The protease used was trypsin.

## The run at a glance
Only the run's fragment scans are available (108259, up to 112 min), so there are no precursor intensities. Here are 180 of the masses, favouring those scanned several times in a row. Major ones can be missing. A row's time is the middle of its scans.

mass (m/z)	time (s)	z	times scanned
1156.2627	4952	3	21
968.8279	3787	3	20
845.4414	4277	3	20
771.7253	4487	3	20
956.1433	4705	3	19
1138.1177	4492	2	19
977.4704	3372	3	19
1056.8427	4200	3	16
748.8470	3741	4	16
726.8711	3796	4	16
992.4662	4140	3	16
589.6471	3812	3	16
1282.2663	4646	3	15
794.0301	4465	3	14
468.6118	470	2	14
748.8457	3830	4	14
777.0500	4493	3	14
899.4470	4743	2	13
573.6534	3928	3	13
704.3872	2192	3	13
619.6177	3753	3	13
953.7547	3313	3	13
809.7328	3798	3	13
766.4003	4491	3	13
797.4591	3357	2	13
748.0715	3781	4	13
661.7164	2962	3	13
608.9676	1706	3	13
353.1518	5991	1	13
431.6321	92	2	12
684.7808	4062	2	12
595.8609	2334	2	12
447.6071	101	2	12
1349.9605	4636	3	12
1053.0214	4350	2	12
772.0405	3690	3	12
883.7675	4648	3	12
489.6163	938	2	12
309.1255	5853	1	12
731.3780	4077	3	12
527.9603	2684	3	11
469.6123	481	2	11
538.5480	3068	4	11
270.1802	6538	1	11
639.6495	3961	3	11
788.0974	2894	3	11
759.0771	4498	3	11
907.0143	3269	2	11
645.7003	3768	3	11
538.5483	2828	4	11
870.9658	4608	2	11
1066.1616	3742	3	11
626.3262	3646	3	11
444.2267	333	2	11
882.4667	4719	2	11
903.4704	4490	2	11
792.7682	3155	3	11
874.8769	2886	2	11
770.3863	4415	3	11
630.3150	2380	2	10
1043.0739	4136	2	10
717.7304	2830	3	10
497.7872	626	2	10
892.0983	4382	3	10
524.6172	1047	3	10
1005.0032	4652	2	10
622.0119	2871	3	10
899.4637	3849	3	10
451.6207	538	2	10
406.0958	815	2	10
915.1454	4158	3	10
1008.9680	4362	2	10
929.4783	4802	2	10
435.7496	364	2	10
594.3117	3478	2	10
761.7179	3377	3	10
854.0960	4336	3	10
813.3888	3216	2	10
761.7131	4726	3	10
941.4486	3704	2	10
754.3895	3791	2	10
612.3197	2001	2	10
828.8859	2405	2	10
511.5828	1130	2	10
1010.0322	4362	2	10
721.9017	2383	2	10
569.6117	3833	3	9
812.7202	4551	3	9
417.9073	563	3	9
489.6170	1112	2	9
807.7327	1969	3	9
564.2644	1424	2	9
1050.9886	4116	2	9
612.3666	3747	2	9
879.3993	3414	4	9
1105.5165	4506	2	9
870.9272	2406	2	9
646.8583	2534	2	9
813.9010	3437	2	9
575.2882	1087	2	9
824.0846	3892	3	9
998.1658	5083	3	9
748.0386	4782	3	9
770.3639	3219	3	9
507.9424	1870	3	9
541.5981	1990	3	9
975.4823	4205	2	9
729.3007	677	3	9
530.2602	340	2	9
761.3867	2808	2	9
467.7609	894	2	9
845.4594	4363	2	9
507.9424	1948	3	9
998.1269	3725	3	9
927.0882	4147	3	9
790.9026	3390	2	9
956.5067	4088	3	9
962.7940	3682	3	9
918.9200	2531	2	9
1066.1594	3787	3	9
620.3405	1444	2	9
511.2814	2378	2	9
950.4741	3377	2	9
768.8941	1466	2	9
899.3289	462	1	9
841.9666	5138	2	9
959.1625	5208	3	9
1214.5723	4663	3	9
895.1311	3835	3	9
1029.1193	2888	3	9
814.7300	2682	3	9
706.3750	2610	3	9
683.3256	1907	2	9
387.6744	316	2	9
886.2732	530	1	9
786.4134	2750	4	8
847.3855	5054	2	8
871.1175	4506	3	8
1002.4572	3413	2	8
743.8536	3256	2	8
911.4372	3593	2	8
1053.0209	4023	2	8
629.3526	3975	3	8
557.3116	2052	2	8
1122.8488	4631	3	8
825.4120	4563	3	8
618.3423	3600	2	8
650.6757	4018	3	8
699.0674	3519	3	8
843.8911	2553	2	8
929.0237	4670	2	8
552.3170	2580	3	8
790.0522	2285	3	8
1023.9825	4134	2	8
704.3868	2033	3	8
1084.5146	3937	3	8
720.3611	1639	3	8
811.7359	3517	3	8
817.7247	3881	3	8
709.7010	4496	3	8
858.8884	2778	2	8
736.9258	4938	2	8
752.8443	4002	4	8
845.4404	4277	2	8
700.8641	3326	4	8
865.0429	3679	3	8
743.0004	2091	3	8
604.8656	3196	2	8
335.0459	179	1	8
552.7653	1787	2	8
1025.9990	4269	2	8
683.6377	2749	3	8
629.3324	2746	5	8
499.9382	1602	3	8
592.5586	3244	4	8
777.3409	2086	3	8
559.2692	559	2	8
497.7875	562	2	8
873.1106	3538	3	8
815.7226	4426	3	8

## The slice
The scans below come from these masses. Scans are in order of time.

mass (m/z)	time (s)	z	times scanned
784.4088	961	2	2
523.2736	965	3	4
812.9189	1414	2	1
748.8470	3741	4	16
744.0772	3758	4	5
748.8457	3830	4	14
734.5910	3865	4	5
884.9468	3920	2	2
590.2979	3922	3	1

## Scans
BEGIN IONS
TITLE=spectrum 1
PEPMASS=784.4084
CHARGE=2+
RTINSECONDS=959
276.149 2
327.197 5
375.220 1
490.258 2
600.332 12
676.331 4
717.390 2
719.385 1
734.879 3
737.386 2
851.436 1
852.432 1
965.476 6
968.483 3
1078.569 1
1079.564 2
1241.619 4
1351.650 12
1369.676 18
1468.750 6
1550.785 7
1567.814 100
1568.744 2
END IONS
Leading candidate: VVQYLNNHPQVEK (0.99)
Identified fragments:
276.149: y2
375.220: y3
600.332: y5
737.386: y6
851.436: y7
965.476: y8
1078.569: y9
1241.619: y10
1369.676: y11
1468.750: y12
734.879: y12^2
327.197: b3
490.258: b4
717.390: b6
968.483: b8
719.385: y6-H2O
1351.650: y11-H2O
676.331: y11-H2O^2
1567.814: p

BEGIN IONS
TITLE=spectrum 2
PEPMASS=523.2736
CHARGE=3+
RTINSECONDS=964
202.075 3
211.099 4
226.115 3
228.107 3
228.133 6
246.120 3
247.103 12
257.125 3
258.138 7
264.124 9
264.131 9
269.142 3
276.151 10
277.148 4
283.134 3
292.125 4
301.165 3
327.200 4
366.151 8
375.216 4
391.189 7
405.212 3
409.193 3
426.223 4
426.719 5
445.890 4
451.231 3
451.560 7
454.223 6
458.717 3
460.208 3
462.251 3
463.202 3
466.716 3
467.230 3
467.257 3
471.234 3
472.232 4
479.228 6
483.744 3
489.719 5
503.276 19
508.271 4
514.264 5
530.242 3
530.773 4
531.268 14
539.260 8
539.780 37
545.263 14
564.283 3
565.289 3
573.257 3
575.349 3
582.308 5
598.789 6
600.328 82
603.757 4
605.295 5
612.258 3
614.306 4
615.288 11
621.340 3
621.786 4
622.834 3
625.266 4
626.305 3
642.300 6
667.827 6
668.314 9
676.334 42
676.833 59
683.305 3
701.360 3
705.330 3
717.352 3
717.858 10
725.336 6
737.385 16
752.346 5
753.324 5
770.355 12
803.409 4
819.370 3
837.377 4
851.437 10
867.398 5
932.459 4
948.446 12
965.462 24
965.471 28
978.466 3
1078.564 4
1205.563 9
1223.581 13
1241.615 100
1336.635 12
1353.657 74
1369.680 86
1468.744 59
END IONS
The same neutral mass as scan 1, at another charge and at about the same time. The peaks in common include that scan's y5, y6, y7, y8, y9, y10, y11 and y12.
Leading candidate: VVQYLNNHPQVEK (0.99)
Identified fragments:
276.151: y2
375.216: y3
503.276: y4
600.328: y5
737.385: y6
851.437: y7
426.223: y7^2
965.471: y8
1078.564: y9
539.780: y9^2
1241.615: y10
1369.680: y11
1468.744: y12
327.200: b3
258.138: y2-H2O
582.308: y5-H2O
948.446: y8-NH3
530.773: y9-H2O^2
531.268: y9-NH3^2
676.334: y11-H2O^2
676.833: y11-NH3^2
226.115: internal-PQ
228.133: internal-VQ
264.131: internal-QY-CO
292.125: internal-QY
366.151: internal-NNH
405.212: internal-QYL
454.223: internal-PQVE
463.202: internal-NNHP
479.228: internal-LNNH

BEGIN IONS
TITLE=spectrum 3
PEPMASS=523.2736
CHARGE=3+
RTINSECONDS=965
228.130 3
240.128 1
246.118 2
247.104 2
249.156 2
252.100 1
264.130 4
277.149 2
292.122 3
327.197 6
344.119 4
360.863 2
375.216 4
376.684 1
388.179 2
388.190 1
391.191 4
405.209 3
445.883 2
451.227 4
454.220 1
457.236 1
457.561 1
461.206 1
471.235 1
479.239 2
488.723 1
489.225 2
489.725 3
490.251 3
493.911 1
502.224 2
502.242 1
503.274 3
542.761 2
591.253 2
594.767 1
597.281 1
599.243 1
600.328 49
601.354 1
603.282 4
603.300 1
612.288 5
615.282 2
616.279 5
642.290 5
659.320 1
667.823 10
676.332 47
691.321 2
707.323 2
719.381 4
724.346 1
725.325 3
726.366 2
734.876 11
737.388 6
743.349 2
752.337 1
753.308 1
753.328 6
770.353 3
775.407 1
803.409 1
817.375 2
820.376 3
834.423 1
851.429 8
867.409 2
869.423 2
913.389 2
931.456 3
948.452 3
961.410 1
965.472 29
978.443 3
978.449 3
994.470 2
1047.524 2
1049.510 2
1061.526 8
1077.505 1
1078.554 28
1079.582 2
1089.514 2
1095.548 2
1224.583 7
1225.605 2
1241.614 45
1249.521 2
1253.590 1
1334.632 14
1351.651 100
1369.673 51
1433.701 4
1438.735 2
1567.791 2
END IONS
The same precursor as scan 2 and at about the same time. The peaks in common include that scan's y4, y5, y6, y7, y8, y9, y10 and y11.
Leading candidate: VVQYLNNHPQVEK (0.99)
Identified fragments:
375.216: y3
503.274: y4
600.328: y5
737.388: y6
851.429: y7
965.472: y8
1078.554: y9
1241.614: y10
1369.673: y11
734.876: y12^2
490.251: y12^3
327.197: b3
719.381: y6-H2O
948.452: y8-NH3
1061.526: y9-NH3
1224.583: y10-NH3
1351.651: y11-H2O
676.332: y11-H2O^2
726.366: y12-NH3^2
1047.524: b9-H2O
391.191: internal-VQY
405.209: internal-QYL

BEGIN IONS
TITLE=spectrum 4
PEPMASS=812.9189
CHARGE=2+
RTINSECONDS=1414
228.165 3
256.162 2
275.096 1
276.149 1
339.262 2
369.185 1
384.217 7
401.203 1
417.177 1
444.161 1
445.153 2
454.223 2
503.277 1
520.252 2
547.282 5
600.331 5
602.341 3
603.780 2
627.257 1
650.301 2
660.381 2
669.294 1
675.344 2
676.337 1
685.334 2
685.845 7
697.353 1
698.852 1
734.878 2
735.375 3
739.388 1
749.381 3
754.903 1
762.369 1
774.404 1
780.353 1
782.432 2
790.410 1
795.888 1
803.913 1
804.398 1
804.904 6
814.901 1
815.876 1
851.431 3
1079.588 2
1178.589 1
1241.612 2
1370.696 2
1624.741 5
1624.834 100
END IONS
Relative to scan 1, this peptide measures about 57.02 Da heavier. Shared peaks include scan 1's y2, y5, y7, y10 and y12^2. Shifted by that mass: that scan's b3 to 384.217, b4 to 547.282, b6 to 774.404.
Leading candidate: [Carbamidomethyl]-VVQYLNNHPQVEK (0.90)
Identified fragments:
276.149: y2
503.277: y4
600.331: y5
851.431: y7
1241.612: y10
685.334: y11^2
734.878: y12^2
256.162: b2
384.217: b3
547.282: b4
774.404: b6
675.344: b11^2
676.337: y11-H2O^2
228.165: a2
803.913: p-H2O^2
804.398: p-NH3^2
1624.834: p
735.375: y12^2 isotope

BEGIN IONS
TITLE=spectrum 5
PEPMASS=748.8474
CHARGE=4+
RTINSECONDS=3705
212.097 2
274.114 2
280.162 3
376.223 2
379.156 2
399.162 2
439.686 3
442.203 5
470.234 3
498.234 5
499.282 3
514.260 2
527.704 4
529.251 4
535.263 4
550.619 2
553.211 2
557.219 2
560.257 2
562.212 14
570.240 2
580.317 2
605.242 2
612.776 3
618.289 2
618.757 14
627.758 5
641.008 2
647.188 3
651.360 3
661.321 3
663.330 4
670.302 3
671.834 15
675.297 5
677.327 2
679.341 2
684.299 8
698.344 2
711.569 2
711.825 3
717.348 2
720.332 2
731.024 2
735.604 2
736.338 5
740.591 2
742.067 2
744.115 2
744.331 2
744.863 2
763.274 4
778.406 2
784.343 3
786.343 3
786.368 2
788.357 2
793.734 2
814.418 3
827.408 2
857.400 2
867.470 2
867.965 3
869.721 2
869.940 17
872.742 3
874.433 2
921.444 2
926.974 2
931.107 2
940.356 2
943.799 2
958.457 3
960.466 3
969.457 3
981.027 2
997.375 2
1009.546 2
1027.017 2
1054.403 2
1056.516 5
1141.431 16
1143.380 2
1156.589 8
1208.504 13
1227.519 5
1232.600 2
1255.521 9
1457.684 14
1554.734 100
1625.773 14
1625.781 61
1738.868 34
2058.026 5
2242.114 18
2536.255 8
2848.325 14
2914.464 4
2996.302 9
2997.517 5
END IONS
Leading candidate: SGSFYHTC[Carbamidomethyl]GGSLIAPDWVVTAGH[Carbamidomethyl]C[Carbamidomethyl]ISR (0.75)
Identified fragments:
535.263: y4
786.368: y6
857.400: y7
958.457: y8
529.251: y9^2
1156.589: y10
671.834: y11^2
1457.684: y12
1554.734: y13
1625.781: y14
1738.868: y15
869.940: y15^2
1027.017: y19^2
2848.325: y25
379.156: b4
940.356: b8
997.375: b9
1054.403: b10
527.704: b10^2
1141.431: b11
627.758: b12^2
684.299: b13^2
663.330: y11-NH3^2
720.332: y12-H2O^2
562.212: b11-H2O^2
618.757: b12-H2O^2
675.297: b13-H2O^2
744.331: p-H2O^4
399.162: internal-PDW
498.234: internal-PDWV
698.344: internal-PDWVVT

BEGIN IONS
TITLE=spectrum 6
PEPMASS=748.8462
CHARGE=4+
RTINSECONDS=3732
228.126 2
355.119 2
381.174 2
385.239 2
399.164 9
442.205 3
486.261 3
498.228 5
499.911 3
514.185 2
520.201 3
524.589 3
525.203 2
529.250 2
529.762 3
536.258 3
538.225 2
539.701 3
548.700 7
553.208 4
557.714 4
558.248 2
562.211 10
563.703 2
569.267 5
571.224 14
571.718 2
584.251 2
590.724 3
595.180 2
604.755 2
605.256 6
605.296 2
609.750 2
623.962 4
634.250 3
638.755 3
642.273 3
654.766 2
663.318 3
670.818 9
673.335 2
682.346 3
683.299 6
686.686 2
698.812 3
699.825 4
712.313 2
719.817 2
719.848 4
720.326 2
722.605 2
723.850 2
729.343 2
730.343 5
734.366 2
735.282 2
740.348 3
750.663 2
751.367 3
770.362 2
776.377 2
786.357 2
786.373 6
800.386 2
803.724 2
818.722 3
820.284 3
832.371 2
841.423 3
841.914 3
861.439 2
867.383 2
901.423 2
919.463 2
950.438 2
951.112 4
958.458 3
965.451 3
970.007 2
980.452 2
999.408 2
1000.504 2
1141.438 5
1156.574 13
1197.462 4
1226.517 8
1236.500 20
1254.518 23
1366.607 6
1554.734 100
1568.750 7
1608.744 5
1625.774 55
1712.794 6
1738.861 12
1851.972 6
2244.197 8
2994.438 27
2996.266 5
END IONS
Leading candidate: SGSFYHTC[Carbamidomethyl]GGSLIAPDWVVTAGH[Carbamidomethyl]C[Carbamidomethyl]ISR (0.15) / SGSFYHTC[Carbamidomethyl]GGSLIAPD[Carbamidomethyl]WVVTAGHC[Carbamidomethyl]ISR (0.10)
Same sequence; the site is what is uncertain.
Identified fragments (top candidate):
729.343: y5
786.373: y6
958.458: y8
1156.574: y10
1554.734: y13
1625.774: y14
1738.861: y15
1851.972: y16
970.007: y17^2
1141.438: b11
571.224: b11^2
1254.518: b12
719.817: b14^2
712.313: y5-NH3
663.318: y11-NH3^2
1608.744: y14-NH3
861.439: y15-NH3^2
562.211: b11-H2O^2
1236.500: b12-H2O
1226.517: a12
355.119: internal-H[Carbamidomethyl]C[Carbamidomethyl]
399.164: internal-PDW

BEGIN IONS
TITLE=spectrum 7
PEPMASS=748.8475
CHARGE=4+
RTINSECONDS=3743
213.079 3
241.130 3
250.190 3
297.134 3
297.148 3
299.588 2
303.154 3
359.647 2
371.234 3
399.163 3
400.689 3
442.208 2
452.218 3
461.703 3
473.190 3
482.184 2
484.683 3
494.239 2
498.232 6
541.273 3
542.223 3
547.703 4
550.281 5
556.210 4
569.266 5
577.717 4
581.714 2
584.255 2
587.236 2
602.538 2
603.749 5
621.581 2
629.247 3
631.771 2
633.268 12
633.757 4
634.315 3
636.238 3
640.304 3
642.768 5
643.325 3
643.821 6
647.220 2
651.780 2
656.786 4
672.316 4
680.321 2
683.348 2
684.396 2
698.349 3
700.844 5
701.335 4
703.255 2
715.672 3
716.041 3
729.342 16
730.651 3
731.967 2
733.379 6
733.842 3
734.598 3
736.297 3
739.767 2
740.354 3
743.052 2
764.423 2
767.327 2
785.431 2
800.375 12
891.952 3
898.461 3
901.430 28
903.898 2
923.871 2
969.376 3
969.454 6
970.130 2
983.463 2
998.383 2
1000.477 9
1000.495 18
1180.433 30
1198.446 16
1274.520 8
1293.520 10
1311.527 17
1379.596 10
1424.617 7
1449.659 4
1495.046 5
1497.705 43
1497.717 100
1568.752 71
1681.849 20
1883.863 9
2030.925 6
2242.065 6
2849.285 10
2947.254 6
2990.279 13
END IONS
Leading candidate: SGSFYH[Carbamidomethyl]TC[Carbamidomethyl]GGSLIAPDWVVTAGHC[Carbamidomethyl]ISR (0.50) / [Carbamidomethyl]-SGSFYHTC[Carbamidomethyl]GGSLIAPDWVVTAGHC[Carbamidomethyl]ISR (0.35)
Same sequence; the site is what is uncertain.
Identified fragments (top candidate):
672.316: y5
729.342: y6
800.375: y7
400.689: y7^2
901.430: y8
1000.495: y9
550.281: y10^2
643.325: y11^2
700.844: y12^2
1497.717: y13
1568.752: y14
1681.849: y15
542.223: b5
736.297: b6
556.210: b10^2
1198.446: b11
1311.527: b12
1424.617: b13
442.208: y8-H2O^2
983.463: y9-NH3
541.273: y10-H2O^2
634.315: y11-H2O^2
740.354: y13-H2O^2
359.647: b6-H2O^2
1180.433: b11-H2O
1293.520: b12-H2O
399.163: internal-PDW
498.232: internal-PDWV
698.349: internal-PDWVVT

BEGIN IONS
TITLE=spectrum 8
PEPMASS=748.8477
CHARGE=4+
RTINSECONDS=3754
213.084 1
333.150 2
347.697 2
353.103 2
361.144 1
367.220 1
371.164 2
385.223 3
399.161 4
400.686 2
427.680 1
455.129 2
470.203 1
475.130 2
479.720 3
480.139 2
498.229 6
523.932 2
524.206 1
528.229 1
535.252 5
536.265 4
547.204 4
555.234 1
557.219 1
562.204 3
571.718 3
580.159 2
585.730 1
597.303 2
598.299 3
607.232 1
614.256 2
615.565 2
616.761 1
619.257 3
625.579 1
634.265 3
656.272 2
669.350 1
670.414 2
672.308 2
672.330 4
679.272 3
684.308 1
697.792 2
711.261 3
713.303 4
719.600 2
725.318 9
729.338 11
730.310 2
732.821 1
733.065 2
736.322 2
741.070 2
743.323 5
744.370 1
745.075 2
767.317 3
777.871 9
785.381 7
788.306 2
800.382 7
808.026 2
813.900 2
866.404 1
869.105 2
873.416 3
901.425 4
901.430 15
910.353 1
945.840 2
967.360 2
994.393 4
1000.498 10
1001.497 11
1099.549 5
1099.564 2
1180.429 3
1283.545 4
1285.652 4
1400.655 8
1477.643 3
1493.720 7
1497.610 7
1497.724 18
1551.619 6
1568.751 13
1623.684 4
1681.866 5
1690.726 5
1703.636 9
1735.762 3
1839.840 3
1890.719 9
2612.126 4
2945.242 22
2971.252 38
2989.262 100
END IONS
Leading candidate: [Carbamidomethyl]-SGSFYHTC[Carbamidomethyl]GGSLIAPDWVVTAGHC[Carbamidomethyl]ISR (0.20) / SGSFYH[Carbamidomethyl]TC[Carbamidomethyl]GGSLIAPDWVVTAGHC[Carbamidomethyl]ISR (0.15)
Same sequence; the site is what is uncertain.
Identified fragments (top candidate):
672.330: y5
729.338: y6
800.382: y7
901.430: y8
1000.498: y9
1099.564: y10
1285.652: y11
1400.655: y12
1497.724: y13
1568.751: y14
1681.866: y15
656.272: b12^2
547.204: b10-H2O^2
1180.429: b11-H2O
1477.643: b14-H2O
385.223: internal-WVV
470.203: internal-APDW
562.204: internal-YHTC[Carbamidomethyl]
597.303: internal-PDWVV
1001.497: y9 isotope

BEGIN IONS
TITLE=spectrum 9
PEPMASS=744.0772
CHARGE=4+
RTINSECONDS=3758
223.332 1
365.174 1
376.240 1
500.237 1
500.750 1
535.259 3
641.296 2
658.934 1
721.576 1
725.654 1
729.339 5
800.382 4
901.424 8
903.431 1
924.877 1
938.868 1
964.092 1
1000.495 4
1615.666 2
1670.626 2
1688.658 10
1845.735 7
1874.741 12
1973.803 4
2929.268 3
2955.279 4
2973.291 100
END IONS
Leading candidate: SGSFYHTC[Carbamidomethyl]GGSLIAPDWVVTAGHC[Carbamidomethyl]ISR with a calcium ion in place of two protons (+37.947 Da); the site is not settled (0.40)
Identified fragments:
535.259: y4
729.339: y6
365.174: y6^2
800.382: y7
901.424: y8
1000.495: y9
500.750: y9^2
1688.658: b16
1874.741: b17
1973.803: b18
2973.291: p

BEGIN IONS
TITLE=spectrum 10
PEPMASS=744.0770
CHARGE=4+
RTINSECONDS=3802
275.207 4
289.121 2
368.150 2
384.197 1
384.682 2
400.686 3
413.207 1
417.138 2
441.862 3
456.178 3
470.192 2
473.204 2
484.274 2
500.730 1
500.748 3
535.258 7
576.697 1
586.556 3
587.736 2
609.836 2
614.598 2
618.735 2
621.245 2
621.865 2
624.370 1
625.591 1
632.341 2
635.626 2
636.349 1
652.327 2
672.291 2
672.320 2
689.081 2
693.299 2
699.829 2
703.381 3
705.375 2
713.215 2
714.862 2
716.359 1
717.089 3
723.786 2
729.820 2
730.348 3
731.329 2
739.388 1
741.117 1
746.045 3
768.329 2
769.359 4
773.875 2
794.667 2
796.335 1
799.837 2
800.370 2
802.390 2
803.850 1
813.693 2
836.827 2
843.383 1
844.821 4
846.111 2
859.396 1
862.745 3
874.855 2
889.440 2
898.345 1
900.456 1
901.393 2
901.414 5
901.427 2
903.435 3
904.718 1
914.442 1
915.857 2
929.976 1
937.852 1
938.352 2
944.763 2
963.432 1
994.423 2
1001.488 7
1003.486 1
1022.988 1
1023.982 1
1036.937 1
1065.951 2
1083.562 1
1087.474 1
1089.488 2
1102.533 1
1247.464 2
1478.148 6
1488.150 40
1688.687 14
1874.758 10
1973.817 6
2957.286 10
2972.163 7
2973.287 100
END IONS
Leading candidate: SGSFYHTC[Carbamidomethyl]GGSLIAPDWVVTAGHC[Carbamidomethyl]ISR, carrying a calcium ion in place of two protons (+37.947 Da) at an undetermined site (0.40)
Identified fragments:
535.258: y4
672.320: y5
800.370: y7
400.686: y7^2
901.427: y8
500.748: y9^2
768.329: y13^2
803.850: y14^2
1688.687: b16
844.821: b16^2
1874.758: b17
937.852: b17^2
1973.817: b18
1036.937: b19^2
1087.474: b20^2
813.693: b23^3
904.718: b25^3
2973.287: p
938.352: b17^2 isotope

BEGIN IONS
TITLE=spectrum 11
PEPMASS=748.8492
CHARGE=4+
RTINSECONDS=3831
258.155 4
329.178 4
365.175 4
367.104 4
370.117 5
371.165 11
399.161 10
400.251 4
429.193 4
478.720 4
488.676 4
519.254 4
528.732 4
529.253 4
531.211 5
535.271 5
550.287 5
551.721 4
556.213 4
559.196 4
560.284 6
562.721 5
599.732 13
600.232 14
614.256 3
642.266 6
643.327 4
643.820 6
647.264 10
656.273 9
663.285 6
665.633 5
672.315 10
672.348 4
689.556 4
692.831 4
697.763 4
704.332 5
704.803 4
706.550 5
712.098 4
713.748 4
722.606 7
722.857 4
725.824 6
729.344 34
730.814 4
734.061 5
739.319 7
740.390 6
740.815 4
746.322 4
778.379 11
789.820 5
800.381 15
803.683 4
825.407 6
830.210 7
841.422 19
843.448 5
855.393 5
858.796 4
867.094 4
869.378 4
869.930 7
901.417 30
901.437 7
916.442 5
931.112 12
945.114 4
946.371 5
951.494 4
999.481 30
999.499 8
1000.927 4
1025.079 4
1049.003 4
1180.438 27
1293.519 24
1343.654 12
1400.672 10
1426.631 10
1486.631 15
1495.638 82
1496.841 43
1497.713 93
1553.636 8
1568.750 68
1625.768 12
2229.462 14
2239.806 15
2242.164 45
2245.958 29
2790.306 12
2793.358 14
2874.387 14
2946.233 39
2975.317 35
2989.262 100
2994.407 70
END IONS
Leading candidate: SGSFYH[Carbamidomethyl]TC[Carbamidomethyl]GGSLIAPDWVVTAGHC[Carbamidomethyl]ISR (0.25) / [Carbamidomethyl]-SGSFYHTC[Carbamidomethyl]GGSLIAPDWVVTAGHC[Carbamidomethyl]ISR (0.20)
Same sequence; the site is what is uncertain.
Identified fragments (top candidate):
535.271: y4
672.315: y5
729.344: y6
365.175: y6^2
800.381: y7
901.437: y8
550.287: y10^2
643.327: y11^2
1400.672: y12
1497.713: y13
1568.750: y14
841.422: y15^2
556.213: b10^2
599.732: b11^2
656.273: b12^2
1495.638: b14
1180.438: b11-H2O
1293.519: b12-H2O
647.264: b12-H2O^2
739.319: b14-H2O^2
329.178: internal-VTAG
600.232: b11^2 isotope

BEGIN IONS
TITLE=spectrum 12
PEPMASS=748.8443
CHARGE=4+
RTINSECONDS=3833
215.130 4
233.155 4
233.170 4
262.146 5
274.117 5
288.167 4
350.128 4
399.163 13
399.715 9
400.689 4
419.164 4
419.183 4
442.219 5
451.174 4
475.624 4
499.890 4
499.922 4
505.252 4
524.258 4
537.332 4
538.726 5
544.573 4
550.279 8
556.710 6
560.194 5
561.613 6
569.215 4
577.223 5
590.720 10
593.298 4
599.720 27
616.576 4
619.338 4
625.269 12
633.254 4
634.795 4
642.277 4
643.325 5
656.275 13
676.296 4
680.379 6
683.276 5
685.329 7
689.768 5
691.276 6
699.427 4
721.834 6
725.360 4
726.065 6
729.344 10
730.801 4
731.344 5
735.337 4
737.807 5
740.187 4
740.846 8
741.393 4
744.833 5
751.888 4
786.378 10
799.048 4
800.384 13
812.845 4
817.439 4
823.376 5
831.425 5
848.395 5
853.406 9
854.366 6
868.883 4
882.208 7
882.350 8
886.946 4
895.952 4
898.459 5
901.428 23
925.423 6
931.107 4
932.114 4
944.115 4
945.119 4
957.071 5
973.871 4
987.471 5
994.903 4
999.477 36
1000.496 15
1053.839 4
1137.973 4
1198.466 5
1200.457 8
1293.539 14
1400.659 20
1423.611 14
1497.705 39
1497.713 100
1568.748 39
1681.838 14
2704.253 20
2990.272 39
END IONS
Leading candidate: [Carbamidomethyl]-SGSFYHTC[Carbamidomethyl]GGSLIAPDWVVTAGHC[Carbamidomethyl]ISR (0.35) / SGSFYH[Carbamidomethyl]TC[Carbamidomethyl]GGSLIAPDWVVTAGHC[Carbamidomethyl]ISR (0.15)
Same sequence; the site is what is uncertain.
Identified fragments (top candidate):
262.146: y2
729.344: y6
800.384: y7
400.689: y7^2
901.428: y8
1000.496: y9
550.279: y10^2
643.325: y11^2
1400.659: y12
1497.713: y13
499.922: y13^3
1568.748: y14
1681.838: y15
2704.253: y24
931.107: y25^3
419.183: b7^2
1198.466: b11
656.275: b12^2
854.366: b16^2
442.219: y8-H2O^2
740.846: y13-NH3^2
590.720: b11-H2O^2
1293.539: b12-H2O
399.163: internal-PDW

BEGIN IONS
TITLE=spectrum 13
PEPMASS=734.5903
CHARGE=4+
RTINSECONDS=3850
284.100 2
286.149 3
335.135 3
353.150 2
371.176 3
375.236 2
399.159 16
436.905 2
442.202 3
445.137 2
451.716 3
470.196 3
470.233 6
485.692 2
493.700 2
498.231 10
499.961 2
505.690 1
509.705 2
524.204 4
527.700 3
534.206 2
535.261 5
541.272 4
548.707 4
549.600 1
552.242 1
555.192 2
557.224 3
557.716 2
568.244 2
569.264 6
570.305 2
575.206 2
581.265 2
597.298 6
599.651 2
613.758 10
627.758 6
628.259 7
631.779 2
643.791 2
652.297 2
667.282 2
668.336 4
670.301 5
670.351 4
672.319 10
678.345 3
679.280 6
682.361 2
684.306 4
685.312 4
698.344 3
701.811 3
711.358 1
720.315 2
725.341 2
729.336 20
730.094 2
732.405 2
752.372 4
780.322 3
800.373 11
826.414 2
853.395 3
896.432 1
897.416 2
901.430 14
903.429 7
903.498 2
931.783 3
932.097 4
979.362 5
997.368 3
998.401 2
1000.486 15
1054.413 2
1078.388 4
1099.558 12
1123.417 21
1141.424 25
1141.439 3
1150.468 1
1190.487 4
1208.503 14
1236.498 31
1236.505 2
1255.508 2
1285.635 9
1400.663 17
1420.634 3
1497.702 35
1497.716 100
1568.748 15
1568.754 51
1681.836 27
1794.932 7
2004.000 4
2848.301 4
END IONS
Leading candidate: SGSFYHTC[Carbamidomethyl]GGSLIAPDWVVTAGHC[Carbamidomethyl]ISR (0.99)
Identified fragments:
375.236: y3
535.261: y4
672.319: y5
729.336: y6
800.373: y7
901.430: y8
1000.486: y9
1099.558: y10
1285.635: y11
1400.663: y12
1497.716: y13
1568.754: y14
1681.836: y15
1794.932: y16
2848.301: y26
679.280: b6
780.322: b7
997.368: b9
1054.413: b10
527.700: b10^2
1141.439: b11
627.758: b12^2
684.306: b13^2
442.202: y8-H2O^2
541.272: y10-H2O^2
524.204: b5-H2O
979.362: b9-H2O
1123.417: b11-H2O
1236.505: b12-H2O
1420.634: b14-H2O
730.094: p-H2O^4
470.196: internal-APDW
498.231: internal-PDWV
597.298: internal-PDWVV
698.344: internal-PDWVVT
628.259: b12^2 isotope

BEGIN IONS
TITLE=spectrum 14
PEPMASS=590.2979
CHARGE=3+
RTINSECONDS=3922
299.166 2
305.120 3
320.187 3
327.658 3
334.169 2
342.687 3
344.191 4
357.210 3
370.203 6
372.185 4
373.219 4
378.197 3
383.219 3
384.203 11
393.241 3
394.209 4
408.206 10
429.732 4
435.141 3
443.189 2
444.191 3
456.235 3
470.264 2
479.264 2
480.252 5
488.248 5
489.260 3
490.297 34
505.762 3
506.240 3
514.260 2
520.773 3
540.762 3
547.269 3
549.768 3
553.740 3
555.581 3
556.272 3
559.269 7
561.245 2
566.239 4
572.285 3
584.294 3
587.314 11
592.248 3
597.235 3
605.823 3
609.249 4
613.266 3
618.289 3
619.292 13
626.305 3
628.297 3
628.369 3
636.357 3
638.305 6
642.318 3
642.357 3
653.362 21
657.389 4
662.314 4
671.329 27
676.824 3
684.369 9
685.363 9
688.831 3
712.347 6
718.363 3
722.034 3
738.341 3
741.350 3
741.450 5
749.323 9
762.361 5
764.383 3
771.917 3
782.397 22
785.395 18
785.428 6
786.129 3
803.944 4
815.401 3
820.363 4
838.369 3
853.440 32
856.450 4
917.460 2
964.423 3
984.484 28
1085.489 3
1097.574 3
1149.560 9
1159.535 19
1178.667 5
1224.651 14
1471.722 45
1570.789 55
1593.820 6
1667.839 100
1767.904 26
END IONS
Leading candidate: TPVMDKLMAEYPFVK (0.99)
Identified fragments:
393.241: y3
490.297: y4
653.362: y5
782.397: y6
853.440: y7
984.484: y8
1097.574: y9
1471.722: y12
1570.789: y13
1667.839: y14
785.428: b7
688.831: b12^2
762.361: b13^2
764.383: y6-H2O
540.762: y9-NH3^2
384.203: b7-H2O^2
549.768: b10-H2O^2
584.294: p-H2O^3
357.210: internal-DKL
443.189: internal-PVMD
488.248: internal-MDKL
684.369: internal-PVMDKL

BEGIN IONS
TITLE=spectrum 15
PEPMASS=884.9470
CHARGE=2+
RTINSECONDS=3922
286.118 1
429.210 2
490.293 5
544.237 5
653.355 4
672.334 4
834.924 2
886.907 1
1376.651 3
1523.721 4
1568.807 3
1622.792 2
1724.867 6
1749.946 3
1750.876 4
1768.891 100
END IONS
Leading candidate: TPVMDKLMAEYPFVK (0.99)
Identified fragments:
490.293: y4
653.355: y5
429.210: b4
544.237: b5
672.334: b6
1376.651: b12
1523.721: b13
1622.792: b14
1768.891: p

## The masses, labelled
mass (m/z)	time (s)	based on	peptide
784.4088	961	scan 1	VVQYLNNHPQVEK
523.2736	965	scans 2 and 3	VVQYLNNHPQVEK
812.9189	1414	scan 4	[Carbamidomethyl]-VVQYLNNHPQVEK
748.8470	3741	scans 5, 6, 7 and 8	SGSFYHTC[Carbamidomethyl]GGSLIAPDWVVTAGH[Carbamidomethyl]C[Carbamidomethyl]ISR (uncertain)
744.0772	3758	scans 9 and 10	SGSFYHTC[Carbamidomethyl]GGSLIAPDWVVTAGHC[Carbamidomethyl]ISR, carrying a calcium ion in place of two protons (+37.947 Da) at an undetermined site (only a guess)
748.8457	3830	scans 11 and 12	[Carbamidomethyl]-SGSFYHTC[Carbamidomethyl]GGSLIAPDWVVTAGHC[Carbamidomethyl]ISR (only a guess)
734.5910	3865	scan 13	SGSFYHTC[Carbamidomethyl]GGSLIAPDWVVTAGHC[Carbamidomethyl]ISR
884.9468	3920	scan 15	TPVMDKLMAEYPFVK
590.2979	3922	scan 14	TPVMDKLMAEYPFVK